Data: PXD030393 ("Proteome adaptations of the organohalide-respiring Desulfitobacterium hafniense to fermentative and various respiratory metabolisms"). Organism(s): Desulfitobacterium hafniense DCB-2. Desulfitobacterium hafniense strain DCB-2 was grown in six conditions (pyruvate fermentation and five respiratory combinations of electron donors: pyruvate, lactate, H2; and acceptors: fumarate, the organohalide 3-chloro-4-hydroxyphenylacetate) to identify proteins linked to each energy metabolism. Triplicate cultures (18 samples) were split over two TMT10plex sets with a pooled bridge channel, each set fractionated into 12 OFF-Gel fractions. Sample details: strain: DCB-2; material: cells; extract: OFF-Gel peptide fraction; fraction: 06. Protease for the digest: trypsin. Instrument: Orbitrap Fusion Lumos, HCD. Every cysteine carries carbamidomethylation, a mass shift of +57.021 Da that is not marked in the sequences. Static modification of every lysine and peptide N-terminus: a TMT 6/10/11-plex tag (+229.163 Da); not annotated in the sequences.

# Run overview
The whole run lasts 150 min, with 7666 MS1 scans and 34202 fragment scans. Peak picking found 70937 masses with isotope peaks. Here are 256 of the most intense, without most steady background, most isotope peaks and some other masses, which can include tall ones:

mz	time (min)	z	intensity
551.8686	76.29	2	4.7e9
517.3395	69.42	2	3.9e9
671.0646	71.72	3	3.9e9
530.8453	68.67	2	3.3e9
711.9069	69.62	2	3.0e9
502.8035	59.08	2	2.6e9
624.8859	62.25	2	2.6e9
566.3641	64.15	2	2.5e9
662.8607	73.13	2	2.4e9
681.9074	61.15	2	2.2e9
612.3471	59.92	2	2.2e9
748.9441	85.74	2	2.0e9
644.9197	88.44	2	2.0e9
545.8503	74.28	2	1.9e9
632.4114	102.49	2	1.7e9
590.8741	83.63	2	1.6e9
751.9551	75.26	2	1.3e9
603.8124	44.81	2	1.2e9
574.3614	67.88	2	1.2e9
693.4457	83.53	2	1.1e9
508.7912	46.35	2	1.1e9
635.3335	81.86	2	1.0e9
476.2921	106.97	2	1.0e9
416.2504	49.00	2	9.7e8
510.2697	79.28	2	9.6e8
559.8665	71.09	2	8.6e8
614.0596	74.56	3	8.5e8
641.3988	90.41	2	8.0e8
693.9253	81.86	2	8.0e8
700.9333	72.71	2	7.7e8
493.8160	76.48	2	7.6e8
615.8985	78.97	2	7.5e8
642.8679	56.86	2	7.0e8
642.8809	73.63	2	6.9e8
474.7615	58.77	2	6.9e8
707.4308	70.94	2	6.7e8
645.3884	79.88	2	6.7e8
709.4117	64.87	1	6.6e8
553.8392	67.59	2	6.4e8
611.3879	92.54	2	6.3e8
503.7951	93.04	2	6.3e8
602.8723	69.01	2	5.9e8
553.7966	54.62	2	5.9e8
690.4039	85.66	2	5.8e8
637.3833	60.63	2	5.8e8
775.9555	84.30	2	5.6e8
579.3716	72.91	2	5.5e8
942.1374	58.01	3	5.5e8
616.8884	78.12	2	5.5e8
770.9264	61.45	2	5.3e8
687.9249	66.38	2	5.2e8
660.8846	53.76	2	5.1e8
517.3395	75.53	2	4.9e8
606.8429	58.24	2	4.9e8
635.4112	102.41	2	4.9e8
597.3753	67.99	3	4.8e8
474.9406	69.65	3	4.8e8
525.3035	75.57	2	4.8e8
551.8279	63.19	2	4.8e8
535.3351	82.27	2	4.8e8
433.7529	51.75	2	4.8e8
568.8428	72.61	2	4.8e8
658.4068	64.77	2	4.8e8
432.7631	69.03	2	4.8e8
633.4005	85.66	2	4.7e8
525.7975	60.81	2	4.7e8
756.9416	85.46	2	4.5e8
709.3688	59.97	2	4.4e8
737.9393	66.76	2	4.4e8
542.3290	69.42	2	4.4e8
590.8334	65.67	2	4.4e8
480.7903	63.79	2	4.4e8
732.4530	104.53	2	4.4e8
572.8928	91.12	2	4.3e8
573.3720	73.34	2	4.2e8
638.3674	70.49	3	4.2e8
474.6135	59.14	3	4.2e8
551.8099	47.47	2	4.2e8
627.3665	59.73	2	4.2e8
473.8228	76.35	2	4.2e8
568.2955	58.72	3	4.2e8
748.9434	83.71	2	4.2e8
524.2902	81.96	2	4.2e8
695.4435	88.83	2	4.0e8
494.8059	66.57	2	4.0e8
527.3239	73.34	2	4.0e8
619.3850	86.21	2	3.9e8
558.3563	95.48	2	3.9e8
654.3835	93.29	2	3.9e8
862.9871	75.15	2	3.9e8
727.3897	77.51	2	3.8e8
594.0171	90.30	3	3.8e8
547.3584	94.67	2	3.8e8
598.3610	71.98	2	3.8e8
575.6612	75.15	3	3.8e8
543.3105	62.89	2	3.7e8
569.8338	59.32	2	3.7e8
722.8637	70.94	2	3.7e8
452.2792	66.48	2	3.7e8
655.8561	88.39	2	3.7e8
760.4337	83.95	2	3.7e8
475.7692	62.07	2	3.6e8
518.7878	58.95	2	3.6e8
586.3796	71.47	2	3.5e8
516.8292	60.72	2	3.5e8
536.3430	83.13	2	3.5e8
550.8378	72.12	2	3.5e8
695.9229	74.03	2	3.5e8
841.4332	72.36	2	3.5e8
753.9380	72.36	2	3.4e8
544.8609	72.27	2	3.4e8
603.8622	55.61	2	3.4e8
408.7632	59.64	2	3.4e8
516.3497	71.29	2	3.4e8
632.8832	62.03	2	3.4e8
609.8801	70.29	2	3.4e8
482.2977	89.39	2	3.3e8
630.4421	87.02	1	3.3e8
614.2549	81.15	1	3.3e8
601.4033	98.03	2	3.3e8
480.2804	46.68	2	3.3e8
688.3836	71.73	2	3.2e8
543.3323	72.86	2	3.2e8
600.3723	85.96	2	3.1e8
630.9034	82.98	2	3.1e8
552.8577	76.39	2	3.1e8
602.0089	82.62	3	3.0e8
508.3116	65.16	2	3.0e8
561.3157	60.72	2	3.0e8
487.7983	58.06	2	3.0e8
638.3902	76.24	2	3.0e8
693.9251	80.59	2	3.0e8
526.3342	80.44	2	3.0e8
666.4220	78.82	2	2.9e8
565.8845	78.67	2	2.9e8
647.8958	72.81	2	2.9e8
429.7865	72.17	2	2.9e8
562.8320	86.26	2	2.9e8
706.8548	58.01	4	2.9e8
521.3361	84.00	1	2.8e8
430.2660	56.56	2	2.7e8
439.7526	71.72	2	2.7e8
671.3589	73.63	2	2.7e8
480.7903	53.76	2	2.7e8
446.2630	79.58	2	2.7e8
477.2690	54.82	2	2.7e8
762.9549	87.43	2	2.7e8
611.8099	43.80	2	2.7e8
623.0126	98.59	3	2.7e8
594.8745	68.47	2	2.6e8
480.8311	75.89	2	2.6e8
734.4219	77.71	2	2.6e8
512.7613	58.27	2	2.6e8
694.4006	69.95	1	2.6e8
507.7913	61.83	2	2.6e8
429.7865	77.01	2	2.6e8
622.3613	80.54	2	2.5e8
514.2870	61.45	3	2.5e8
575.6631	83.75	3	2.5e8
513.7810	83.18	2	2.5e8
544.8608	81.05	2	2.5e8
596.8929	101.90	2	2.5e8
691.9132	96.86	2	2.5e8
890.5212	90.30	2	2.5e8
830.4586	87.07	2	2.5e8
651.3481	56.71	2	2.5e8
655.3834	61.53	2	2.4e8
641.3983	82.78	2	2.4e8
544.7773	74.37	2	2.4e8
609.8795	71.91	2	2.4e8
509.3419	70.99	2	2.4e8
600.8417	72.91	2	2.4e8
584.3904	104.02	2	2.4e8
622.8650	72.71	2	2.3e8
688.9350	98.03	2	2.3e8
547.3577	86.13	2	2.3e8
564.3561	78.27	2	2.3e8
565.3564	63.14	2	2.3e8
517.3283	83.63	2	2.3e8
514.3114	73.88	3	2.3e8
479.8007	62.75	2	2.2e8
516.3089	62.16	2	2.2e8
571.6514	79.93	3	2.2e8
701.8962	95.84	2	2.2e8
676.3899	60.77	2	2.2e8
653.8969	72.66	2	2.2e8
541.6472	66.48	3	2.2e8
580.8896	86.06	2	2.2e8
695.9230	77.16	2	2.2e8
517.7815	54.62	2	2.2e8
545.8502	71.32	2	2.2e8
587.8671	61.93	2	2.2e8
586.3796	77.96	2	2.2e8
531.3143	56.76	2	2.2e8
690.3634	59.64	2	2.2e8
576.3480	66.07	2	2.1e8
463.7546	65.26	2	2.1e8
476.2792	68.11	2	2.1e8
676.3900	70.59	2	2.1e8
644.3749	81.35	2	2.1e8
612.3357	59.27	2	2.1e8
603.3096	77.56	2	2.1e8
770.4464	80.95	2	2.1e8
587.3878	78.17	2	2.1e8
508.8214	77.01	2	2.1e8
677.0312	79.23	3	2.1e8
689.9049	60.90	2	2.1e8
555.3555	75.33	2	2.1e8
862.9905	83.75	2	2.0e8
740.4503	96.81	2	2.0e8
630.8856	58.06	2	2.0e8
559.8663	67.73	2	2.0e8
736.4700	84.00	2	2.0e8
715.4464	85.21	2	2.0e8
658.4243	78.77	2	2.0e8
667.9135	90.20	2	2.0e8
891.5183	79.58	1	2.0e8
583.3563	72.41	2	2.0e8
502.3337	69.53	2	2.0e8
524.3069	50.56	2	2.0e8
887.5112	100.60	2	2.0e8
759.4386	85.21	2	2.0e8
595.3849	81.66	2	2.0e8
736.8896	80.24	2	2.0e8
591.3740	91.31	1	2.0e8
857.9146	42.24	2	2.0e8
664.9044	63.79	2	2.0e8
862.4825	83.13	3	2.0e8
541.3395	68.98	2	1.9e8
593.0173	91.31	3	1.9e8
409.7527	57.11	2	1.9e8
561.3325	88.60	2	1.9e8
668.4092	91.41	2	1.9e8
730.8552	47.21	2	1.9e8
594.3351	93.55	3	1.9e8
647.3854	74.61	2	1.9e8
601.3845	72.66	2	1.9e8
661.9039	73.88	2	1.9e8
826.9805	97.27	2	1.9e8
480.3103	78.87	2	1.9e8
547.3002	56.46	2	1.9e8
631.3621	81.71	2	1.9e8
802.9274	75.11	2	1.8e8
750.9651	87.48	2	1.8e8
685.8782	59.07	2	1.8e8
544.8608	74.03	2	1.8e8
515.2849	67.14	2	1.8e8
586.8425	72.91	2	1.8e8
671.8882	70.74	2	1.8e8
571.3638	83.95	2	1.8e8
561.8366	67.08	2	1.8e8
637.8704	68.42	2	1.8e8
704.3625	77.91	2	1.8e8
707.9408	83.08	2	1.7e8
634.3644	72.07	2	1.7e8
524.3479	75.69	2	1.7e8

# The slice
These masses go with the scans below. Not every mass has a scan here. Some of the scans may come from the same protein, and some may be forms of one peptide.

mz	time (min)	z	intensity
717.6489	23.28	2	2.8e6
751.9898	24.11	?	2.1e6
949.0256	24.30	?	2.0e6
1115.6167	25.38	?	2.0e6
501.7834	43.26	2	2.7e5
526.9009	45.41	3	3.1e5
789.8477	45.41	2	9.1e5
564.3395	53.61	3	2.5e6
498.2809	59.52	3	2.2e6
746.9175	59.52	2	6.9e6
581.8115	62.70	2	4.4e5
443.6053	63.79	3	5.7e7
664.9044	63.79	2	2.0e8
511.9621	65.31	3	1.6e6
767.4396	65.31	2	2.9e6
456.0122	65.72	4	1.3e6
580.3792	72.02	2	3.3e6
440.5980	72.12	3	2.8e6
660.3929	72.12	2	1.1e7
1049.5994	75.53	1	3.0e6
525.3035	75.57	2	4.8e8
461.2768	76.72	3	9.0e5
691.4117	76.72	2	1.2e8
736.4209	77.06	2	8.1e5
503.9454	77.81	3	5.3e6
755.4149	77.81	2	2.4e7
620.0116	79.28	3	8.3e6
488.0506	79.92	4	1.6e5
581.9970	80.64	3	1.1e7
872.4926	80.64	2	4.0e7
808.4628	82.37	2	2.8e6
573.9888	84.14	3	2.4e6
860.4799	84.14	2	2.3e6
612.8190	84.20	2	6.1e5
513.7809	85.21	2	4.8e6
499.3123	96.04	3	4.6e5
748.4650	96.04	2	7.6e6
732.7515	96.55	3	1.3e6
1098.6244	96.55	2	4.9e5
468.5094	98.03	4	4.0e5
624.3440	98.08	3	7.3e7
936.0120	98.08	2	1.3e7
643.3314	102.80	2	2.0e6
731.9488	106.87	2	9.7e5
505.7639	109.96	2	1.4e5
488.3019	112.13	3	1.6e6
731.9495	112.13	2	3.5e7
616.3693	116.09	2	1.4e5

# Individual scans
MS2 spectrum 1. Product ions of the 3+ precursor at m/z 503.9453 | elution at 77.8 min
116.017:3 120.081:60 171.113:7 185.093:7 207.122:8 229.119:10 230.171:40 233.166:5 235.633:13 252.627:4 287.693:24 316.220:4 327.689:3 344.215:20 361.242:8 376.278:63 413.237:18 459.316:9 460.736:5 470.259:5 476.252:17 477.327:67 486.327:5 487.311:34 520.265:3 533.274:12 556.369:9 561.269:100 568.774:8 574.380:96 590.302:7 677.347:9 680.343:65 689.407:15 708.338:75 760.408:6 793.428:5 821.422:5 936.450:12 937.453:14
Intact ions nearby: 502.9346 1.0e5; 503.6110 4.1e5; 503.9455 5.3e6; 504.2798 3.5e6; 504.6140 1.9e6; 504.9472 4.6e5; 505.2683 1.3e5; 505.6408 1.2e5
Ion assignments: y1 (376.278), y2 (477.327), y3 (574.380), y3^2 (287.693), y4 (689.407), b1 (344.215), b3 (561.269), b4 (708.338), b5 (821.422), b6 (936.450), y2-18 (459.316), y3-18 (556.369), a1 (316.220), a2 (476.252), a3 (533.274), a4 (680.343), a5 (793.428), internal ID (229.119), immonium F (120.081), tag ion (230.171)
Peptide call: NCGFIDPTK 99%

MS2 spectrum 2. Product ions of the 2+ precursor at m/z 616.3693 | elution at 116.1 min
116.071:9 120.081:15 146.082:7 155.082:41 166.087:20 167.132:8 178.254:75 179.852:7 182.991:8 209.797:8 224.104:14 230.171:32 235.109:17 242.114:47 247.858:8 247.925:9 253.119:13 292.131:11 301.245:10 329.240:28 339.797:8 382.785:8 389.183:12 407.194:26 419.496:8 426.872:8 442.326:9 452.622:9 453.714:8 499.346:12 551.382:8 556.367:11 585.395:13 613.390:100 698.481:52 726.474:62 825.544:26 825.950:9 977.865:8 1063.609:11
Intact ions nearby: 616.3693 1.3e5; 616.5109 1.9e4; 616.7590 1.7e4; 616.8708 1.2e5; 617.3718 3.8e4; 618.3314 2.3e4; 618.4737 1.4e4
Ion assignments: y1 (166.087), y2 (253.119), y4 (407.194), b1 (329.240), b2 (442.326), b3 (499.346), b4 (556.367), b5 (613.390), b6 (726.474), b7 (825.544), y2-18 (235.109), y3-18 (292.131), y4-18 (389.183), a1 (301.245), a5 (585.395), a6 (698.481), internal PG (155.082), internal PGS-18 (224.104), internal PGS (242.114), immonium F (120.081), tag ion (230.171)
Peptide call: VLGGGIVPGSF 99%

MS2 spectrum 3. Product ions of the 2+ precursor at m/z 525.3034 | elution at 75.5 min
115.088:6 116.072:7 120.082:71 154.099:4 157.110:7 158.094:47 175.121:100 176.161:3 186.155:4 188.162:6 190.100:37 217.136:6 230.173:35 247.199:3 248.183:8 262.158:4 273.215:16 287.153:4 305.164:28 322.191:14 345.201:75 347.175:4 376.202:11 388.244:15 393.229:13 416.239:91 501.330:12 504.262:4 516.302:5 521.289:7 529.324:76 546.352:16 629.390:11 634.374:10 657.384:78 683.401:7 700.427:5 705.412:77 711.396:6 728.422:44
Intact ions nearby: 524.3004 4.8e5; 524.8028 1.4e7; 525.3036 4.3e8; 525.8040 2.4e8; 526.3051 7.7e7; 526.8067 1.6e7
Ion assignments: y1 (175.121), y2 (322.191), y3 (393.229), y4 (521.289), y5 (634.374), y6 (705.412), b1 (345.201), b2 (416.239), b3 (529.324), b4 (657.384), b5 (728.422), y1-18 (157.110), y1-17 (158.094), y2-17 (305.164), y3-17 (376.202), y4-17 (504.262), b5-17 (711.396), a2 (388.244), a3 (501.330), a4 (629.390), a5 (700.427), parent-18^2 (516.302), internal QAF (347.175), immonium F (120.082), tag ion (230.173)
Peptide call: DALQAFR 99%

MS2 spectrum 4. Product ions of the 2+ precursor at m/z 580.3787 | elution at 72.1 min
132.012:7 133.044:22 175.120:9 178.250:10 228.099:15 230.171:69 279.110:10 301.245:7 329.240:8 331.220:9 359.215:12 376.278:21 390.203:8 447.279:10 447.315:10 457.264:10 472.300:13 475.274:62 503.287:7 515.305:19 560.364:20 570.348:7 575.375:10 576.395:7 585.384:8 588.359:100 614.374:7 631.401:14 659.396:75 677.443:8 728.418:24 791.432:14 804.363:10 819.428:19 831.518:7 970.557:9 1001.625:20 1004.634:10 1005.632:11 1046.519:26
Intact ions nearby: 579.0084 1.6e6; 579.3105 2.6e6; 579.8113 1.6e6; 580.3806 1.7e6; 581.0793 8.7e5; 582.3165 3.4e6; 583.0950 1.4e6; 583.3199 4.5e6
Ion assignments: y1 (376.278), y4 (575.375), b1 (359.215), b2 (472.300), b3 (585.384), a1 (331.220), tag ion (230.171)
Peptide call: EILAAGK 40% / VGDLVAK 10%
The evidence is split between these peptides.

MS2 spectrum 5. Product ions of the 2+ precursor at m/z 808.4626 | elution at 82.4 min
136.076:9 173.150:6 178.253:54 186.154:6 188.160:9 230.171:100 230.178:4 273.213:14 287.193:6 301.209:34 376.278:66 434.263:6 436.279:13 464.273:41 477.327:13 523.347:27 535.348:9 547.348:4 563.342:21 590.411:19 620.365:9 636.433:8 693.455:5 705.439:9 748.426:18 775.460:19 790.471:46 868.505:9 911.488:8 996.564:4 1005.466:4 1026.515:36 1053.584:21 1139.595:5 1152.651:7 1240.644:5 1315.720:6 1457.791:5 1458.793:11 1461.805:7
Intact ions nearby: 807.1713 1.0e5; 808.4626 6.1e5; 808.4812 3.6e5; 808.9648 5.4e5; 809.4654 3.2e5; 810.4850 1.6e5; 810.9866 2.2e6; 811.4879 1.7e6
Ion assignments: y1 (376.278), y2 (477.327), y3 (590.411), y4 (705.439), y5 (868.505), y6 (996.564), y7 (1053.584), y8 (1152.651), y9 (1315.720), b1 (301.209), b2 (464.273), b3 (563.342), b4 (620.365), b5 (748.426), b6 (911.488), b7 (1026.515), b8 (1139.595), b9 (1240.644), a1 (273.213), a2 (436.279), a3 (535.348), immonium Y (136.076), tag ion (230.171)
Peptide call: AYVGQYDLTK 99%

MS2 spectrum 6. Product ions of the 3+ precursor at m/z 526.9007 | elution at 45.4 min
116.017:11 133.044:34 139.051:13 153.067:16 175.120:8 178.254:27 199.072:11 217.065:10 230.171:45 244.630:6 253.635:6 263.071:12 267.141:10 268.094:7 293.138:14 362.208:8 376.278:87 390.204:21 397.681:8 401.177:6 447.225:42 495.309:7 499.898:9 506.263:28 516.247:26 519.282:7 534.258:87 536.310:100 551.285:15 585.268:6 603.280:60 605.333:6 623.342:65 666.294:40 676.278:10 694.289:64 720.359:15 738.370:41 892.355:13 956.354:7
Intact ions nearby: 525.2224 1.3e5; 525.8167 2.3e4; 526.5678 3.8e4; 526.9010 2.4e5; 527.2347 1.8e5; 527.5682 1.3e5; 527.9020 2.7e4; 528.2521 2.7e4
Ion assignments: y1 (376.278), y2 (536.310), y3 (623.342), y4 (738.370), b1 (390.204), b2 (447.225), b3 (534.258), b4 (694.289), b6 (956.354), y2-17 (519.282), y3-18 (605.333), y4-18 (720.359), b3-18 (516.247), b4-18 (676.278), b6-64 (892.355), a1 (362.208), a3 (506.263), a4 (666.294), internal M(ox)D (263.071), immonium C(cam) (133.044), tag ion (230.171)
Peptide call: CGSCM(ox)DSCK 99%

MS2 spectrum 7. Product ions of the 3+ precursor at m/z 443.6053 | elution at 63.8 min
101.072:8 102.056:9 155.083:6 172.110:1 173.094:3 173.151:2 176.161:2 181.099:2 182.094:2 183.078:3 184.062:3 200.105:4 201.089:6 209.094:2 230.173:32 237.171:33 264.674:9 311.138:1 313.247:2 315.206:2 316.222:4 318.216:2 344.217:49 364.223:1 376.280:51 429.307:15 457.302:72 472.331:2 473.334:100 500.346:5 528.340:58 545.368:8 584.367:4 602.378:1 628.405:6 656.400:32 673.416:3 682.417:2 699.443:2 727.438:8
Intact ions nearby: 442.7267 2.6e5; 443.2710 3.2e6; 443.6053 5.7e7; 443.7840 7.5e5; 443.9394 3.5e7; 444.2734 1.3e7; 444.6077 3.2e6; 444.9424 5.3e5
Ion assignments: y1 (376.280), y2 (473.334), y2^2 (237.171), y3 (602.378), y4 (673.416), b1 (344.217), b2 (457.302), b3 (528.340), b4 (656.400), b5 (727.438), y3-18 (584.367), a1 (316.222), a2 (429.307), a3 (500.346), a4 (628.405), a5 (699.443), internal AQ-28 (172.110), internal AE-28 (173.094), internal AE-18 (183.078), internal AQ (200.105), internal AE (201.089), immonium Q (101.072), immonium E (102.056), tag ion (230.173)
Peptide call: NLAQAEPK 99%

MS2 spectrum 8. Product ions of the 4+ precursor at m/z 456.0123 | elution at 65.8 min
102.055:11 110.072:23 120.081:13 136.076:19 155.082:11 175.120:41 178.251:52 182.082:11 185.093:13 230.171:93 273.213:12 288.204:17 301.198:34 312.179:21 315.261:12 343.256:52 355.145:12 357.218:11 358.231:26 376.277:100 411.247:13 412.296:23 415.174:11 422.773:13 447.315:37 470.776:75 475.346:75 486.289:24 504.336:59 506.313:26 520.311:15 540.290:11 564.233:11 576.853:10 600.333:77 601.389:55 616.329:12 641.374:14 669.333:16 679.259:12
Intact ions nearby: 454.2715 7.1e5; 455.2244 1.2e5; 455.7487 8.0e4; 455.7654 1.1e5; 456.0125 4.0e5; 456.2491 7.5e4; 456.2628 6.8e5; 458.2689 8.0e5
Ion assignments: y1 (175.120), y2 (312.179), y3 (411.247), y4 (540.290), y5 (669.333), b6^2 (470.776), b7^2 (520.311), b8^2 (576.853), b9^2 (641.374), immonium E (102.055), immonium H (110.072), tag ion (230.171)
Peptide call: NITRPEVIEEVHR 98%

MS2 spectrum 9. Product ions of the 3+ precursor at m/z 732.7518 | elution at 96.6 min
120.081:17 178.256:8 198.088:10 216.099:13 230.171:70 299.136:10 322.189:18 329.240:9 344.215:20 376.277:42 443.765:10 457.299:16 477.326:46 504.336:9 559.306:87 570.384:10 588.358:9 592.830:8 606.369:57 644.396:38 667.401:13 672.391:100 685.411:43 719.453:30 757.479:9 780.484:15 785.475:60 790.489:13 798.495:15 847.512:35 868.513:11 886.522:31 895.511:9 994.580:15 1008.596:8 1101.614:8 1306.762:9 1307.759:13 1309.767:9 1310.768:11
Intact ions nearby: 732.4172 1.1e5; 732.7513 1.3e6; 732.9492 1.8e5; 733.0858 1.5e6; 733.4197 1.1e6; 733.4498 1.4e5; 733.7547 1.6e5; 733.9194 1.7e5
Ion assignments: y1 (376.277), y2 (477.326), y3 (606.369), y4 (719.453), y5 (790.489), y6 (847.512), y7 (994.580), b4 (559.306), b5 (672.391), b6 (785.475), b7 (886.522), b9 (1101.614), y3-18 (588.358), b7-18 (868.513), a5 (644.396), a6 (757.479), internal TN-18 (198.088), internal TN (216.099), immonium F (120.081), tag ion (230.171)
Peptide call: AGSNIITTNTFGAIETK 99%

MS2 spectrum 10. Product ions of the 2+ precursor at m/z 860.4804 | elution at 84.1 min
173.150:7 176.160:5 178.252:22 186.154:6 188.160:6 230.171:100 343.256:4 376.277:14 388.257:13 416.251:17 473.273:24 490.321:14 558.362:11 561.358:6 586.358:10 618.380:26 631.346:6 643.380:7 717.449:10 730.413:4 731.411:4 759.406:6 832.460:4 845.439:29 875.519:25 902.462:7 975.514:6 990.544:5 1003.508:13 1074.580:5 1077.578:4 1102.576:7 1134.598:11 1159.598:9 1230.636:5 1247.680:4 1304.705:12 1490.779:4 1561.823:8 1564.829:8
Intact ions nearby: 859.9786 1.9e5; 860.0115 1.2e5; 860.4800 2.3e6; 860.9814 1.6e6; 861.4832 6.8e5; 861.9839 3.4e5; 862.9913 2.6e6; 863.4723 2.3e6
Ion assignments: y1 (376.277), y2 (490.321), y3 (561.358), y4 (618.380), y5 (717.449), y7 (875.519), y8 (990.544), y9 (1077.578), y10 (1134.598), y11 (1247.680), y12 (1304.705), b1 (416.251), b2 (473.273), b3 (586.358), b4 (643.380), b5 (730.413), b6 (845.439), b7 (902.462), b8 (1003.508), b9 (1102.576), b10 (1159.598), b11 (1230.636), a1 (388.257), a3 (558.362), a8 (975.514), a9 (1074.580), tag ion (230.171)
Peptide call: WGLGSDGTVGANK 99%

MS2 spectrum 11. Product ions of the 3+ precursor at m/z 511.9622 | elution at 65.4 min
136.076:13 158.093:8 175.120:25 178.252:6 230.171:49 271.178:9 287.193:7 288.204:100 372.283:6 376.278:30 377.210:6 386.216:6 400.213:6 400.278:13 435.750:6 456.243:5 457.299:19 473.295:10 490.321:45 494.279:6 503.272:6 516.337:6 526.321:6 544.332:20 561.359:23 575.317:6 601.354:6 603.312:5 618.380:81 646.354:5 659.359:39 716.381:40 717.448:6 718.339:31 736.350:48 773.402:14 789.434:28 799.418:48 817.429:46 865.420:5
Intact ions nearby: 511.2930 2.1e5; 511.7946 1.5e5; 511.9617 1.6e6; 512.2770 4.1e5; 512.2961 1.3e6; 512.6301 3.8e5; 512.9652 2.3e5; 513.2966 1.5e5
Compared with scan 10, the neutral mass is about 186.08 Da lighter. Recurring here: scan 10's y1, y2, y3, y4 and y5. Moved by the same mass: scan 10's b2 to 287.193 (b1 here), b3 to 400.278 (b2 here), b4 to 457.299 (b3 here), b5 to 544.332 (b4 here), b6 to 659.359 (b5 here).
Ion assignments: y1 (376.278), y2 (490.321), y3 (561.359), y4 (618.380), y5 (717.448), b1 (287.193), b2 (400.278), b3 (457.299), b4 (544.332), b5 (659.359), b6 (716.381), b7 (817.429), y2-17 (473.295), y4-17 (601.354), b4-18 (526.321), b7-18 (799.418), a2 (372.283), a4 (516.337), a7 (789.434), tag ion (230.171)
Peptide call: GLGSDGTVGANK 99%

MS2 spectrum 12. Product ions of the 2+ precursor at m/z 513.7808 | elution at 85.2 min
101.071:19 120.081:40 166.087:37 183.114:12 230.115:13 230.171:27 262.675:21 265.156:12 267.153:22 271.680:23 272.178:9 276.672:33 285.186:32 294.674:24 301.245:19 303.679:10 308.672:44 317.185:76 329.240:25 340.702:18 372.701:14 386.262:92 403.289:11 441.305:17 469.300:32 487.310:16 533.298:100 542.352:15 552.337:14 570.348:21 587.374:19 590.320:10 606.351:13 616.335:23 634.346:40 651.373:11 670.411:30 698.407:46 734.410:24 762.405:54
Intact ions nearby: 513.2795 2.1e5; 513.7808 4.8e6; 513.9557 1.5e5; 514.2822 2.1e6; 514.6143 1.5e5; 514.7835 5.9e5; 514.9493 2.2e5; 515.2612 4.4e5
Ion assignments: y1 (166.087), y2 (265.156), b1 (329.240), b2 (386.262), b3 (533.298), b4 (634.346), b5 (762.405), b3-64 (469.300), b4-64 (570.348), b4-18 (616.335), b5-64 (698.407), a1 (301.245), a4 (606.351), a5 (734.410), immonium Q (101.071), immonium F (120.081), tag ion (230.171)
Peptide call: VGM(ox)TQVF 99%

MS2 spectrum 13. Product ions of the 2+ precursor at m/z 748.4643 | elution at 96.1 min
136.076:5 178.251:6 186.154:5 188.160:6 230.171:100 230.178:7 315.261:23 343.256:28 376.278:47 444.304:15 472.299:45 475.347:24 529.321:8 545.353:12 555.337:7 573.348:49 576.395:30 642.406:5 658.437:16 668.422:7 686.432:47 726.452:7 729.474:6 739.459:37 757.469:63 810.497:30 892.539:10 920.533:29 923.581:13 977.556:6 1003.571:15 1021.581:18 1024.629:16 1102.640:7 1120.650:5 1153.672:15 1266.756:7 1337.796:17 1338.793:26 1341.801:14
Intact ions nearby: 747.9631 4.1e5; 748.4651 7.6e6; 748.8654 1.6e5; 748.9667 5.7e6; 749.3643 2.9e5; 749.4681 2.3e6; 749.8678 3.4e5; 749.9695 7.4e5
Ion assignments: y1 (376.278), y2 (475.347), y3 (576.395), y4 (739.459), y5 (810.497), y6 (923.581), y7 (1024.629), y8 (1153.672), b1 (343.256), b2 (472.299), b3 (573.348), b4 (686.432), b5 (757.469), b6 (920.533), b7 (1021.581), b8 (1120.650), b3-18 (555.337), b4-18 (668.422), b7-18 (1003.571), b8-18 (1102.640), a1 (315.261), a2 (444.304), a3 (545.353), a4 (658.437), a5 (729.474), a6 (892.539), immonium Y (136.076), tag ion (230.171)
Peptide call: LETLAYTVK 99%

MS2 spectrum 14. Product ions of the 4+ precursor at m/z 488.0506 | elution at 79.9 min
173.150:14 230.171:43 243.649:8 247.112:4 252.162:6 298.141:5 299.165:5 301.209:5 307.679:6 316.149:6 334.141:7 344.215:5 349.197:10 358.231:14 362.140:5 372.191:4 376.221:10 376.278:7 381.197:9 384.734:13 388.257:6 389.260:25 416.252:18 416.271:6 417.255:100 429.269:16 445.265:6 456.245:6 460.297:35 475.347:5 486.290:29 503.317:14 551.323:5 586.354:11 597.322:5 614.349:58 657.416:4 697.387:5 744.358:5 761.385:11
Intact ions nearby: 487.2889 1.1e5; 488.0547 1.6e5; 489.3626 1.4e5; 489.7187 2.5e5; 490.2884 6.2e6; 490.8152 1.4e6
Ion assignments: y1 (376.278), y2 (475.347), b6^2 (551.323), a2 (416.271), tag ion (230.171)
Peptide call: VDADKNM(ox)ILVK 90%

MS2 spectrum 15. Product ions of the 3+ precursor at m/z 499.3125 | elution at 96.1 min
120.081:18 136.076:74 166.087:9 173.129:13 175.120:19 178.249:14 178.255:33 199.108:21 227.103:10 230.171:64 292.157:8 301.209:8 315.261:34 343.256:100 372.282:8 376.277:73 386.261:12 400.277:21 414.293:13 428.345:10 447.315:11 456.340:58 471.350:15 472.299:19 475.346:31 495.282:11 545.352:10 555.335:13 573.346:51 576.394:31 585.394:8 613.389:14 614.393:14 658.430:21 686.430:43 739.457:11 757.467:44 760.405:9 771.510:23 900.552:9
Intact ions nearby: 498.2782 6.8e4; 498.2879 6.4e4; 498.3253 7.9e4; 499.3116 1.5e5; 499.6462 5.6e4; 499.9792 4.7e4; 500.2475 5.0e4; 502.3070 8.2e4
Same neutral mass as scan 13, at another charge and at about the same time. Recurring here: that scan's b2, b3, b4, b5, y1, y2, y3 and y4.
Ion assignments: y1 (376.277), y2 (475.346), y3 (576.394), y4 (739.457), b1 (343.256), b2 (472.299), b3 (573.346), b4 (686.430), b5 (757.467), b3-18 (555.335), a1 (315.261), a3 (545.352), immonium Y (136.076), tag ion (230.171)
Peptide call: LETLAYTVK 99%

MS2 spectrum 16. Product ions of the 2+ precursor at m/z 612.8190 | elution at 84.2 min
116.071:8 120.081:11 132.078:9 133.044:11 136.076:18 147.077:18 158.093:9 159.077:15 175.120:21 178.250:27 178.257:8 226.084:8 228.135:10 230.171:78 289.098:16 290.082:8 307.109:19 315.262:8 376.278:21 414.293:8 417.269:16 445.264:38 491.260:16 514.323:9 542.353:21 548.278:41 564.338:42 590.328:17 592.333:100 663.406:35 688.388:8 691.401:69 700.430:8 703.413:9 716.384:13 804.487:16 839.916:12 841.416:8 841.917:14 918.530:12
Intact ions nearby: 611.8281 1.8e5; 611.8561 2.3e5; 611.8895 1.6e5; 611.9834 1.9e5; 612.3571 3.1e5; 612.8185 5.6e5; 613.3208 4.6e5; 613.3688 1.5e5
Ion assignments: y1 (147.077), y2 (307.109), b3 (445.264), b4 (592.333), b5 (691.401), b6 (804.487), b7 (918.530), y2-18 (289.098), y2-17 (290.082), a3 (417.269), a4 (564.338), a5 (663.406), immonium F (120.081), immonium C(cam) (133.044), tag ion (230.171)
Peptide call: GGTFVLNCQ 99%

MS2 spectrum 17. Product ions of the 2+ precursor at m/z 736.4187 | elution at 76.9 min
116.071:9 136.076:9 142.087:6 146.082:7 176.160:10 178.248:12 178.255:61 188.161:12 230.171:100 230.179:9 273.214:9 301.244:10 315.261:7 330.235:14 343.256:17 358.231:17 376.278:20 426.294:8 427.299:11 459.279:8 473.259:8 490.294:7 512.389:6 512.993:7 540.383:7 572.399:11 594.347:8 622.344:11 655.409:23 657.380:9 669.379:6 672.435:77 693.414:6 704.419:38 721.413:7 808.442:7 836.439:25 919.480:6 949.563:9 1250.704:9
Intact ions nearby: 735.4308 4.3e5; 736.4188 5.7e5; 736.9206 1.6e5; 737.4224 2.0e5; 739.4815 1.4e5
Ion assignments: y1 (376.278), b1 (358.231), b2 (459.279), b3 (622.344), b4 (721.413), b5 (836.439), y3-64 (572.399), y6-64 (949.563), b6-64 (919.480), a1 (330.235), a3 (594.347), a4 (693.414), a5 (808.442), parent-64^2 (704.419), immonium Y (136.076), tag ion (230.171)
Peptide call: QTYVDM(ox)LK 85%

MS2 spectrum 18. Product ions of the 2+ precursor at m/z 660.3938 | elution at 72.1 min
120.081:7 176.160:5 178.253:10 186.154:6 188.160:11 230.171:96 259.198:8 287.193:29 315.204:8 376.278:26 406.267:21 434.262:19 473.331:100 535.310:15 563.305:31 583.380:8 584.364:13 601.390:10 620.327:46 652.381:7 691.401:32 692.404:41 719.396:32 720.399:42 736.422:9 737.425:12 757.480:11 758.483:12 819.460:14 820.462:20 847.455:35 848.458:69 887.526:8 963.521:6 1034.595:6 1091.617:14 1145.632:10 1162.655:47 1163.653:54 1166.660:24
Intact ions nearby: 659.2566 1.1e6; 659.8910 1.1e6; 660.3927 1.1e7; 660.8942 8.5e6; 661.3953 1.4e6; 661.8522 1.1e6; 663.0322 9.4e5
Ion assignments: y1 (376.278), y2 (473.331), y3 (601.390), y5 (757.480), b1 (287.193), b2 (434.262), b3 (563.305), b4 (620.327), b5 (719.396), b6 (847.455), y3-18 (583.380), y3-17 (584.364), a1 (259.198), a2 (406.267), a3 (535.310), a5 (691.401), a6 (819.460), immonium F (120.081), tag ion (230.171)
Peptide call: GFEGVQPK 99%

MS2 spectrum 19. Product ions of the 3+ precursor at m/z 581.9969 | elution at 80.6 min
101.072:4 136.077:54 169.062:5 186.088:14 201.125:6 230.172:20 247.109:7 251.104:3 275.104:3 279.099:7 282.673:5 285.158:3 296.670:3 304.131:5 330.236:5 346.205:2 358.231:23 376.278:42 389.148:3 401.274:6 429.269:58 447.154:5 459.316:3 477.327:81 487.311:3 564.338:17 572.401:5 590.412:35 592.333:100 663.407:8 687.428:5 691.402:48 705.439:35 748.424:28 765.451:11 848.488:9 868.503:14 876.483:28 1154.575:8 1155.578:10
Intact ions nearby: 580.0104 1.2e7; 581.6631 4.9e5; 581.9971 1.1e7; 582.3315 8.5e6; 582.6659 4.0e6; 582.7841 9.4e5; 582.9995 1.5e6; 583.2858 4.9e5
Compared with scan 5, the neutral mass is about 128.06 Da heavier. The peaks in common include scan 5's y1, y2, y3, y4 and y5. Shifted by that mass: scan 5's b1 to 429.269 (b2 here), b2 to 592.333 (b3 here), b3 to 691.402 (b4 here), b4 to 748.424 (b5 here), b5 to 876.483 (b6 here).
Ion assignments: y1 (376.278), y2 (477.327), y3 (590.412), y4 (705.439), y5 (868.503), b1 (358.231), b2 (429.269), b3 (592.333), b4 (691.402), b5 (748.424), b6 (876.483), b8 (1154.575), y2-18 (459.316), y3-18 (572.401), y4-18 (687.428), a1 (330.236), a2 (401.274), a3 (564.338), a4 (663.407), a6 (848.488), internal GQ (186.088), internal YD-28 (251.104), internal YD (279.099), internal VGQ (285.158), immonium Q (101.072), immonium Y (136.077), tag ion (230.172), b8 isotope (1155.578)
Peptide call: QAYVGQYDLTK 99%

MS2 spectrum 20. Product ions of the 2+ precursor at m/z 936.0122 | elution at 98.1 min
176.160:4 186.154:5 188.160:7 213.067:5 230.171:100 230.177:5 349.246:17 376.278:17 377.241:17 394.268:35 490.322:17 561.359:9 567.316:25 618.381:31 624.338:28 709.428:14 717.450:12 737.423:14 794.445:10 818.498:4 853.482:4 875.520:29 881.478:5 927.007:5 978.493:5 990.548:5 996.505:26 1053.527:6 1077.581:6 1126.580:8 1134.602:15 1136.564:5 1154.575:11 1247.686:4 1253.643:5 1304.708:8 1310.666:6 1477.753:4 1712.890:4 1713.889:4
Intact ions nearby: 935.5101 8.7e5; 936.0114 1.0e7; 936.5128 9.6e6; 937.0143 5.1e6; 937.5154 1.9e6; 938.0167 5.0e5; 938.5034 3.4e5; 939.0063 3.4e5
Against scan 10, the neutral mass is about 151.06 Da heavier. The peaks in common include scan 10's y4, y5, y7, y8, y9, y10, y11 and y12. Shifted by that mass: scan 10's b1 to 567.316 (b2 here), b2 to 624.338 (b3 here), b3 to 737.423 (b4 here), b4 to 794.445 (b5 here), b5 to 881.478 (b6 here).
Ion assignments: y1 (376.278), y2 (490.322), y3 (561.359), y4 (618.381), y5 (717.450), y6 (818.498), y7 (875.520), y8 (990.548), y9 (1077.581), y10 (1134.602), y11 (1247.686), y12 (1304.708), b1 (377.241), b2 (567.316), b3 (624.338), b4 (737.423), b5 (794.445), b6 (881.478), b7 (996.505), b8 (1053.527), b9 (1154.575), b10 (1253.643), b11 (1310.666), b7-18 (978.493), b9-18 (1136.564), a1 (349.246), a4 (709.428), a6 (853.482), a9 (1126.580), parent-18^2 (927.007), tag ion (230.171)
Peptide call: FW(kyn)GLGSDGTVGANK 90%

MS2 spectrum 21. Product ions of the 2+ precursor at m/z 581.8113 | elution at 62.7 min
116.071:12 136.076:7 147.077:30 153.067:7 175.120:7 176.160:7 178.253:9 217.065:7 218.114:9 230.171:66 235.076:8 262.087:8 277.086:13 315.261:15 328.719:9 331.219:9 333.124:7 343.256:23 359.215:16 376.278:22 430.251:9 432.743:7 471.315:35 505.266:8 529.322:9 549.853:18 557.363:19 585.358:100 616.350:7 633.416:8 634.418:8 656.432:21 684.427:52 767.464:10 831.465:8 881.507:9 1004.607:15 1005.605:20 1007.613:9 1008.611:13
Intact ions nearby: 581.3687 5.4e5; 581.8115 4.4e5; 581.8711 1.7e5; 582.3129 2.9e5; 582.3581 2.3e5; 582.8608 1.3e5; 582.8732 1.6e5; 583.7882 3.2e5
Ion assignments: y1 (147.077), y2 (218.114), b1 (343.256), b2 (471.315), b3 (585.358), b4 (684.427), b5 (831.465), b5-64 (767.464), b6-64 (881.507), a1 (315.261), a3 (557.363), a4 (656.432), internal M(ox)N (262.087), internal M(ox)NA (333.124), tag ion (230.171)
Peptide call: IQNVM(ox)NAQ 99%

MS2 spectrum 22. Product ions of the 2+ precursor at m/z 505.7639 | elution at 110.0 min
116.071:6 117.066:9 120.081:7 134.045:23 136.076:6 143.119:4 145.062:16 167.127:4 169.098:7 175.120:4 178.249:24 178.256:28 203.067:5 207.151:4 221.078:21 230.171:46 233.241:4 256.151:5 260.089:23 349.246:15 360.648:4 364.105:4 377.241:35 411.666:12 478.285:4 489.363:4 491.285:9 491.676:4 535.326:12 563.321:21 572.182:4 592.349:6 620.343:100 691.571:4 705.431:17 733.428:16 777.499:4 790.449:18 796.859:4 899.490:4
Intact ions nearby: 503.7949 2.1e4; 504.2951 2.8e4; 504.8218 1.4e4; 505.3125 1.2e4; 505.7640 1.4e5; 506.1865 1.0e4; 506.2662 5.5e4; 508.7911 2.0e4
Ion assignments: y1 (134.045), y2 (221.078), b1 (377.241), b2 (563.321), b3 (620.343), b4 (733.428), b5 (790.449), y2-18 (203.067), y3-18 (260.089), a1 (349.246), a2 (535.326), a3 (592.349), a4 (705.431), internal GS-28 (117.066), internal GS (145.062), immonium F (120.081), tag ion (230.171)
Peptide call: FWGLGSD 99%

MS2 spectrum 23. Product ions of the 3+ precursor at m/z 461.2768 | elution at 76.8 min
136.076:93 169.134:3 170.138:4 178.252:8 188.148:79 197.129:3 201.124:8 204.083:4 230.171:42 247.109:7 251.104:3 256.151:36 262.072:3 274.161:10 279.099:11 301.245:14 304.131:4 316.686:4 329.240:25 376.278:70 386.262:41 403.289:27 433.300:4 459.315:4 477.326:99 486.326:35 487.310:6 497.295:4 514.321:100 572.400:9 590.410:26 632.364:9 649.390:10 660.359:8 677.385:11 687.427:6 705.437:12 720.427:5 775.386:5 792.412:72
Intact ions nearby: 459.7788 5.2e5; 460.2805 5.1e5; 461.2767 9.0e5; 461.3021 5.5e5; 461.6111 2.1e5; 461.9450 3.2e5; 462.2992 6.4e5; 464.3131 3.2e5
Compared with scan 5, this peptide measures about 234.10 Da lighter. Shared peaks include scan 5's y1, y2, y3 and y4. Shifted by that mass: that scan's b3 to 329.240 (b1 here), b4 to 386.262 (b2 here), b5 to 514.321 (b3 here), b6 to 677.385 (b4 here), b7 to 792.412 (b5 here).
Ion assignments: y1 (376.278), y2 (477.326), y3 (590.410), y4 (705.437), b1 (329.240), b2 (386.262), b3 (514.321), b4 (677.385), b5 (792.412), y2-18 (459.315), y3-18 (572.400), y4-18 (687.427), b3-17 (497.295), b4-17 (660.359), b5-17 (775.386), a1 (301.245), a3 (486.326), a4 (649.390), internal YD-28 (251.104), internal YD (279.099), immonium Y (136.076), tag ion (230.171)
Peptide call: VGQYDLTK 99%

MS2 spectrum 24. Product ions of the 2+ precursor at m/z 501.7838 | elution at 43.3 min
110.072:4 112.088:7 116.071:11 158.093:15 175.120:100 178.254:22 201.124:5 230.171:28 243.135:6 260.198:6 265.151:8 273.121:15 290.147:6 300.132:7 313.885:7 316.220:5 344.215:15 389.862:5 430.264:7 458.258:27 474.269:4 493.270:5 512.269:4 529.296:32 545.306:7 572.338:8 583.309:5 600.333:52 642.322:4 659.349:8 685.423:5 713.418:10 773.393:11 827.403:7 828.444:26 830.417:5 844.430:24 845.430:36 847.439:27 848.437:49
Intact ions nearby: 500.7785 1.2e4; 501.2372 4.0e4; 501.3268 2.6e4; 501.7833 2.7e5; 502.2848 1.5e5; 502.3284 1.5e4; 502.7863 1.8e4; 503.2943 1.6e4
Ion assignments: y1 (175.120), y2 (290.147), y4 (474.269), y5 (545.306), y6 (659.349), b1 (344.215), b2 (458.258), b3 (529.296), b4 (600.333), b5 (713.418), b6 (828.444), y1-17 (158.093), y2-17 (273.121), y6-17 (642.322), b3-17 (512.269), b4-17 (583.309), a1 (316.220), a2 (430.264), a4 (572.338), a5 (685.423), parent-17^2 (493.270), immonium R-17 (112.088), tag ion (230.171)
Peptide call: NNAAIDR 99%

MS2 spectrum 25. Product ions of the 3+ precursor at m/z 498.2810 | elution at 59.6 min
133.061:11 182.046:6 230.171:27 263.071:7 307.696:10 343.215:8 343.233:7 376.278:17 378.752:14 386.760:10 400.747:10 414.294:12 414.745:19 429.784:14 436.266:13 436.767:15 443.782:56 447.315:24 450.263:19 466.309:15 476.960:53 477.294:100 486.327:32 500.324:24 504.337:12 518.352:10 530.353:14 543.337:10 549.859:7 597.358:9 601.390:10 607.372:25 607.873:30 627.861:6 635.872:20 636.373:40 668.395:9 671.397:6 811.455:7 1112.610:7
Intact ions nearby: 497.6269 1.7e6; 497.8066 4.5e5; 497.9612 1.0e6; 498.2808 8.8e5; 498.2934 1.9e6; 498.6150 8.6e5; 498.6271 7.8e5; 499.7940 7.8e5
Ion assignments: y1 (133.061), b3^2 (386.760), b4^2 (443.782), b5^2 (500.324), b6^2 (549.859), b7^2 (607.372), y2-17 (263.071), tag ion (230.171), b7^2 isotope (607.873)
Peptide call: KGQNIVDM(ox)N 99%

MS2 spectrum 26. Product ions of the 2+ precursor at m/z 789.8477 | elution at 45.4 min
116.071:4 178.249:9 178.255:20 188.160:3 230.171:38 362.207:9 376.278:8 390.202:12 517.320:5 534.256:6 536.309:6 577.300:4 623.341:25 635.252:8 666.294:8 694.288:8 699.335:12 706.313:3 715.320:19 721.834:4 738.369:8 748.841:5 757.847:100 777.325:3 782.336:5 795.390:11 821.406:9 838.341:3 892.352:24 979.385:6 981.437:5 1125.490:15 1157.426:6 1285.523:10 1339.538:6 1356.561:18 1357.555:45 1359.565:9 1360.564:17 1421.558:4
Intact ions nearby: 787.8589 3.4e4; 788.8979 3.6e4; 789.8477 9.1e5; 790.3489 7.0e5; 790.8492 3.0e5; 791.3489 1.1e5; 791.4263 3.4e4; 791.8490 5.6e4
Same neutral mass as scan 6, at another charge and at about the same time. Shared peaks include scan 6's b1, b3, b4, y1, y2, y3 and y4.
Ion assignments: y1 (376.278), y2 (536.309), y3 (623.341), y4 (738.369), b1 (390.202), b3 (534.256), b4 (694.288), y5-64 (821.406), y6-64 (981.437), y8-64 (1125.490), b5-64 (777.325), b6-64 (892.352), b7-64 (979.385), a1 (362.207), a4 (666.294), parent-64^2 (757.847), tag ion (230.171)
Peptide call: CGSCM(ox)DSCK 99%

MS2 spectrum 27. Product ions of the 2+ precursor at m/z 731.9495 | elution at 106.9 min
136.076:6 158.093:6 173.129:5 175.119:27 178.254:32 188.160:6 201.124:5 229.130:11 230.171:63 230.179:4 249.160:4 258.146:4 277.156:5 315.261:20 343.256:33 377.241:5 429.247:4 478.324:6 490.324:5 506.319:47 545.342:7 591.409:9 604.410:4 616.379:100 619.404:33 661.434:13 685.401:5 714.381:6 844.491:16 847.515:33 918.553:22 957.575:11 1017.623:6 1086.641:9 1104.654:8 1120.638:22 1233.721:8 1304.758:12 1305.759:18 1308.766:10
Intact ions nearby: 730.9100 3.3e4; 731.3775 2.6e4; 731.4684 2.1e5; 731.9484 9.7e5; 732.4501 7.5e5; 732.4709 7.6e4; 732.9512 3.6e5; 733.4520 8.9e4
Ion assignments: y1 (175.119), y5 (545.342), y6 (616.379), y8 (844.491), y9 (957.575), y10 (1120.638), b1 (343.256), b2 (506.319), b3 (619.404), b5 (847.515), b6 (918.553), b7 (1017.623), b8 (1104.654), y1-17 (158.093), y2-17 (229.130), y4-17 (429.247), y7-17 (714.381), b8-18 (1086.641), a1 (315.261), a2 (478.324), a3 (591.409), internal SI-28 (173.129), internal SI (201.124), internal YI-28 (249.160), internal AVS (258.146), internal YI (277.156), immonium Y (136.076), tag ion (230.171)
Peptide call: LYIIDAVSIAR 99%

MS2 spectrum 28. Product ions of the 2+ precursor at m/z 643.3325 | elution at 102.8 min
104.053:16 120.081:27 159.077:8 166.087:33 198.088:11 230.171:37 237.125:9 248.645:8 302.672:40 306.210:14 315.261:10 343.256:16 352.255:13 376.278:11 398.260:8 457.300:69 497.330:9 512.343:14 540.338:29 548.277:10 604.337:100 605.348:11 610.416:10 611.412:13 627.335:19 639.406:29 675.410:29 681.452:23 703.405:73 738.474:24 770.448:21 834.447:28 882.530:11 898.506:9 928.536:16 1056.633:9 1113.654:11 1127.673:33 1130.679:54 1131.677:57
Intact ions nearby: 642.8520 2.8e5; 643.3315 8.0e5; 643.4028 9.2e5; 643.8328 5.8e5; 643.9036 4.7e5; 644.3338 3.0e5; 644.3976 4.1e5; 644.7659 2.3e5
Ion assignments: y1 (166.087), y2 (237.125), b1 (343.256), b2 (457.300), b3 (604.337), b4 (703.405), b5 (834.447), b3-64 (540.338), b4-64 (639.406), b5-64 (770.448), b6-64 (898.506), a1 (315.261), a4 (675.410), immonium M (104.053), immonium F (120.081), tag ion (230.171)
Peptide call: INM(ox)VMQSAF 99%

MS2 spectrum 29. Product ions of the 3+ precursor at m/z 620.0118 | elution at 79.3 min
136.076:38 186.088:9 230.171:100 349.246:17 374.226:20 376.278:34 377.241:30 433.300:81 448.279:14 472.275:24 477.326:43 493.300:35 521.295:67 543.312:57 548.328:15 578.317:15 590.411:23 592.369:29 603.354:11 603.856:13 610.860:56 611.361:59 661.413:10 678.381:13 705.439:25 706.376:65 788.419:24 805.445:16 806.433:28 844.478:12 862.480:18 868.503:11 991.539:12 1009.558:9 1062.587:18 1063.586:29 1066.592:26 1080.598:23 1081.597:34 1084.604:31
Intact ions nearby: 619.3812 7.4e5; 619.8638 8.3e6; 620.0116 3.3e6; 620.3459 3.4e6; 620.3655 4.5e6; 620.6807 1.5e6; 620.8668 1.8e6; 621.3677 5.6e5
Relative to scan 19, the neutral mass is about 114.04 Da heavier. Recurring here: scan 19's y1, y2, y3, y4 and y5. Moved by the same mass: that scan's b1 to 472.275 (b2 here), b2 to 543.312 (b3 here), b3 to 706.376 (b4 here), b4 to 805.445 (b5 here).
Ion assignments: y1 (376.278), y2 (477.326), y3 (590.411), y4 (705.439), y5 (868.503), b2 (472.275), b3 (543.312), b4 (706.376), b5 (805.445), b5-17 (788.419), a4 (678.381), immonium Y (136.076), tag ion (230.171)
Peptide call: NQAYVGQYDLTK 99%

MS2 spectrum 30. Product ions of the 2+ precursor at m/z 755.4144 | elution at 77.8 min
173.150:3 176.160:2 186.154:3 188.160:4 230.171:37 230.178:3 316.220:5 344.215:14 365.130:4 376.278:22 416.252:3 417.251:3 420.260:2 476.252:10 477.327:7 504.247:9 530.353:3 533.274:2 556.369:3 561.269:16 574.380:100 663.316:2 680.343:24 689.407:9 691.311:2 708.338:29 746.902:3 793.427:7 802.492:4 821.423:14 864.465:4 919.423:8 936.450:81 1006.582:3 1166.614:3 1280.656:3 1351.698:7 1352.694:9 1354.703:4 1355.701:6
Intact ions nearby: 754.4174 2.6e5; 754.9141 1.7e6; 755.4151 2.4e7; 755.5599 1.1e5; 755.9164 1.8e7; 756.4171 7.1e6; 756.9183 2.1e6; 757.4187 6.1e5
The same neutral mass as scan 1, in a different charge state and at about the same time. Shared peaks include scan 1's b3, b4, b5, b6, y1, y2, y3 and y4.
Ion assignments: y1 (376.278), y2 (477.327), y3 (574.380), y4 (689.407), y5 (802.492), y7 (1006.582), y8 (1166.614), b1 (344.215), b2 (504.247), b3 (561.269), b4 (708.338), b5 (821.423), b6 (936.450), y3-18 (556.369), b4-17 (691.311), b6-17 (919.423), a1 (316.220), a2 (476.252), a3 (533.274), a4 (680.343), a5 (793.427), parent-17^2 (746.902), internal CGF (365.130), tag ion (230.171)
Peptide call: NCGFIDPTK 99%

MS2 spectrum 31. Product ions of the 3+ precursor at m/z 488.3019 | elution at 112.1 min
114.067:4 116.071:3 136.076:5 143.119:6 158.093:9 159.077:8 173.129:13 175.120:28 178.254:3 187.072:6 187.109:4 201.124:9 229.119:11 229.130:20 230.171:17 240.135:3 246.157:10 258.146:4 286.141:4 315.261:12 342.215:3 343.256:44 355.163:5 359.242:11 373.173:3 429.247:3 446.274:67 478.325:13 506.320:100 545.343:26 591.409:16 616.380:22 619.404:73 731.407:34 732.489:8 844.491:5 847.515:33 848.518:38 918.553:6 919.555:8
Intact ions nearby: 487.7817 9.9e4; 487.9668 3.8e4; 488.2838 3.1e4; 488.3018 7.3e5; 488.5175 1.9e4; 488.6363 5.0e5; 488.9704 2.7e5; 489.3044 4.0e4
Same neutral mass as scan 27, in a different charge state, but 5 min later. Recurring here: that scan's b2, b3, b5, b6, y1, y5, y6 and y8.
Ion assignments: y1 (175.120), y2 (246.157), y3 (359.242), y4 (446.274), y5 (545.343), y6 (616.380), y7 (731.407), y8 (844.491), b1 (343.256), b2 (506.320), b3 (619.404), b4 (732.489), b5 (847.515), b6 (918.553), y1-17 (158.093), y2-17 (229.130), y3-17 (342.215), y4-17 (429.247), a1 (315.261), a2 (478.325), a3 (591.409), internal DA-28 (159.077), internal SI-28 (173.129), internal DA (187.072), internal VS (187.109), internal SI (201.124), internal ID (229.119), internal AVS-18 (240.135), internal AVS (258.146), internal DAV (286.141), internal DAVS (373.173), immonium Y (136.076), tag ion (230.171)
Peptide call: LYIIDAVSIAR 99%

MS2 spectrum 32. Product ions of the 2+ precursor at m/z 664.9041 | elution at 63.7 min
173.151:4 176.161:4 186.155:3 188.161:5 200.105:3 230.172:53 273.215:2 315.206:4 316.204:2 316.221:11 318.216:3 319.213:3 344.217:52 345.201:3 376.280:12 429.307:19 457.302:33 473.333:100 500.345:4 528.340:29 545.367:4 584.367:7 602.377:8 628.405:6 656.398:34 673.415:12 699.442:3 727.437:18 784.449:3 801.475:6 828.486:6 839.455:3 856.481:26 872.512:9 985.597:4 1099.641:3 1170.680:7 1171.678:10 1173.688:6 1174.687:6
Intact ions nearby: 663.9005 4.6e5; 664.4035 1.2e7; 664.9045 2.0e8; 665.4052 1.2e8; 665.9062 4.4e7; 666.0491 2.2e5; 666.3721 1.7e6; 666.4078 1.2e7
Same neutral mass as scan 7, at another charge and at about the same time. Recurring here: scan 7's b2, b3, b4, b5, y1, y2, y3 and y4.
Ion assignments: y1 (376.280), y2 (473.333), y3 (602.377), y4 (673.415), y5 (801.475), y6 (872.512), y7 (985.597), b1 (344.217), b2 (457.302), b3 (528.340), b4 (656.398), b5 (727.437), b6 (856.481), y3-18 (584.367), y5-17 (784.449), b6-17 (839.455), a1 (316.221), a2 (429.307), a3 (500.345), a4 (628.405), a5 (699.442), a6 (828.486), internal AQ (200.105), tag ion (230.172)
Peptide call: NLAQAEPK 99%

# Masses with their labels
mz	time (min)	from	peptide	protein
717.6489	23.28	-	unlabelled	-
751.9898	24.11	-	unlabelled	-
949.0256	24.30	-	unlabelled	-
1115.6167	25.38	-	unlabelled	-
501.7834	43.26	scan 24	NNAAIDR	Pyruvate:ferredoxin oxidoreductase (B8FY18)
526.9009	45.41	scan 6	CGSCM(ox)DSCK	NADH dehydrogenase (Quinone) (B8FNS8)
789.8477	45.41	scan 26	CGSCM(ox)DSCK	NADH dehydrogenase (Quinone) (B8FNS8)
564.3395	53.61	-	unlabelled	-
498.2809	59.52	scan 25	KGQNIVDM(ox)N	Pyruvate:ferredoxin oxidoreductase (B8FY18)
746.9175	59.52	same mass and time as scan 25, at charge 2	KGQNIVDM(ox)N	Pyruvate:ferredoxin oxidoreductase (B8FY18)
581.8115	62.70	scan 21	IQNVM(ox)NAQ	Pyruvate:ferredoxin oxidoreductase (B8FY18)
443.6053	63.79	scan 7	NLAQAEPK	Pyruvate:ferredoxin oxidoreductase (B8FY18)
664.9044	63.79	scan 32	NLAQAEPK	Pyruvate:ferredoxin oxidoreductase (B8FY18)
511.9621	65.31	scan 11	GLGSDGTVGANK	Pyruvate:ferredoxin oxidoreductase (B8FY18)
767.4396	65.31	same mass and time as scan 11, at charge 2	GLGSDGTVGANK	Pyruvate:ferredoxin oxidoreductase (B8FY18)
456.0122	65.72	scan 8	NITRPEVIEEVHR	Homocysteine S-methyltransferase (B8FX16)
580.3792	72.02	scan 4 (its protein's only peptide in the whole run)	EILAAGK (only a guess)	Electron transfer flavoprotein small subunit (Q24QV5), if the peptide is right (rests on one peptide)
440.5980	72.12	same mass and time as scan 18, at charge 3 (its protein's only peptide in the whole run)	GFEGVQPK	Methicillin resistance protein (B8FZ86) (rests on one peptide)
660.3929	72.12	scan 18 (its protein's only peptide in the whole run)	GFEGVQPK	Methicillin resistance protein (B8FZ86) (rests on one peptide)
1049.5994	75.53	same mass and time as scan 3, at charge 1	DALQAFR	Pyruvate:ferredoxin oxidoreductase (B8FY18)
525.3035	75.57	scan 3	DALQAFR	Pyruvate:ferredoxin oxidoreductase (B8FY18)
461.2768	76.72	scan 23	VGQYDLTK	Pyruvate:ferredoxin oxidoreductase (B8FY18)
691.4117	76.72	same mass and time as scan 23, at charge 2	VGQYDLTK	Pyruvate:ferredoxin oxidoreductase (B8FY18)
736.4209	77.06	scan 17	QTYVDM(ox)LK	ATPase (B8FR21)
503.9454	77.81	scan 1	NCGFIDPTK	NADH dehydrogenase (Quinone) (B8FNS8)
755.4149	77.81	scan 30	NCGFIDPTK	NADH dehydrogenase (Quinone) (B8FNS8)
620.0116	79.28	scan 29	NQAYVGQYDLTK	Pyruvate:ferredoxin oxidoreductase (B8FY18)
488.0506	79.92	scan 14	VDADKNM(ox)ILVK	rplC
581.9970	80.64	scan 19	QAYVGQYDLTK	Pyruvate:ferredoxin oxidoreductase (B8FY18)
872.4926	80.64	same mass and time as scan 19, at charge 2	QAYVGQYDLTK	Pyruvate:ferredoxin oxidoreductase (B8FY18)
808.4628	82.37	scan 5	AYVGQYDLTK	Pyruvate:ferredoxin oxidoreductase (B8FY18)
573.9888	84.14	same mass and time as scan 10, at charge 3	WGLGSDGTVGANK	Pyruvate:ferredoxin oxidoreductase (B8FY18)
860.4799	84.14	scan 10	WGLGSDGTVGANK	Pyruvate:ferredoxin oxidoreductase (B8FY18)
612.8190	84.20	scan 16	GGTFVLNCQ	Pyruvate:ferredoxin oxidoreductase (B8FY18)
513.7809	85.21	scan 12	VGM(ox)TQVF	rplC
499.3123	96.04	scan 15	LETLAYTVK	NADH dehydrogenase (Quinone) (B8FNS8)
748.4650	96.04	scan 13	LETLAYTVK	NADH dehydrogenase (Quinone) (B8FNS8)
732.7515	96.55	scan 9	AGSNIITTNTFGAIETK	Homocysteine S-methyltransferase (B8FX16)
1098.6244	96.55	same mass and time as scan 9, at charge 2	AGSNIITTNTFGAIETK	Homocysteine S-methyltransferase (B8FX16)
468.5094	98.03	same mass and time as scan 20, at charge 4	FW(kyn)GLGSDGTVGANK	Pyruvate:ferredoxin oxidoreductase (B8FY18)
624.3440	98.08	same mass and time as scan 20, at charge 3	FW(kyn)GLGSDGTVGANK	Pyruvate:ferredoxin oxidoreductase (B8FY18)
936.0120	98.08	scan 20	FW(kyn)GLGSDGTVGANK	Pyruvate:ferredoxin oxidoreductase (B8FY18)
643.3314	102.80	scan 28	INM(ox)VMQSAF	Pyruvate:ferredoxin oxidoreductase (B8FY18)
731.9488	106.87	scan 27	LYIIDAVSIAR	Pyruvate:ferredoxin oxidoreductase (B8FY18)
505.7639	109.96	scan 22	FWGLGSD	Pyruvate:ferredoxin oxidoreductase (B8FY18)
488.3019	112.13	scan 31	LYIIDAVSIAR	Pyruvate:ferredoxin oxidoreductase (B8FY18)
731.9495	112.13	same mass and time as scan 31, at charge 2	LYIIDAVSIAR	Pyruvate:ferredoxin oxidoreductase (B8FY18)
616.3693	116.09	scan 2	VLGGGIVPGSF	radA

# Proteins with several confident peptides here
- Scans 1, 6, 13, 15, 26 and 30: 3 peptides of NADH dehydrogenase (Quinone) (Dhaf_1397, B8FNS8). These scans cover residues 123-131, 488-496 and 582-590 of its 597 residues.
- Scans 3, 5, 7, 10, 11, 16, 19, 20, 21, 22, 23, 24, 25, 27, 28, 29, 31 and 32: 16 peptides of Pyruvate:ferredoxin oxidoreductase (Dhaf_0054, B8FY18). These scans cover residues 197-203, 379-386, 420-433, 489-500, 505-513, 538-548, 556-564, 591-605 and 642-649 of its 1176 residues.
- Scans 8 and 9: 2 peptides of Homocysteine S-methyltransferase (Dhaf_0839, B8FX16). These scans cover residues 34-46 and 51-67 of its 285 residues.
- Scans 12 and 14: 2 peptides of Large ribosomal subunit protein uL3 (rplC, Q250N2). These scans cover residues 13-19 and 182-192 of its 212 residues.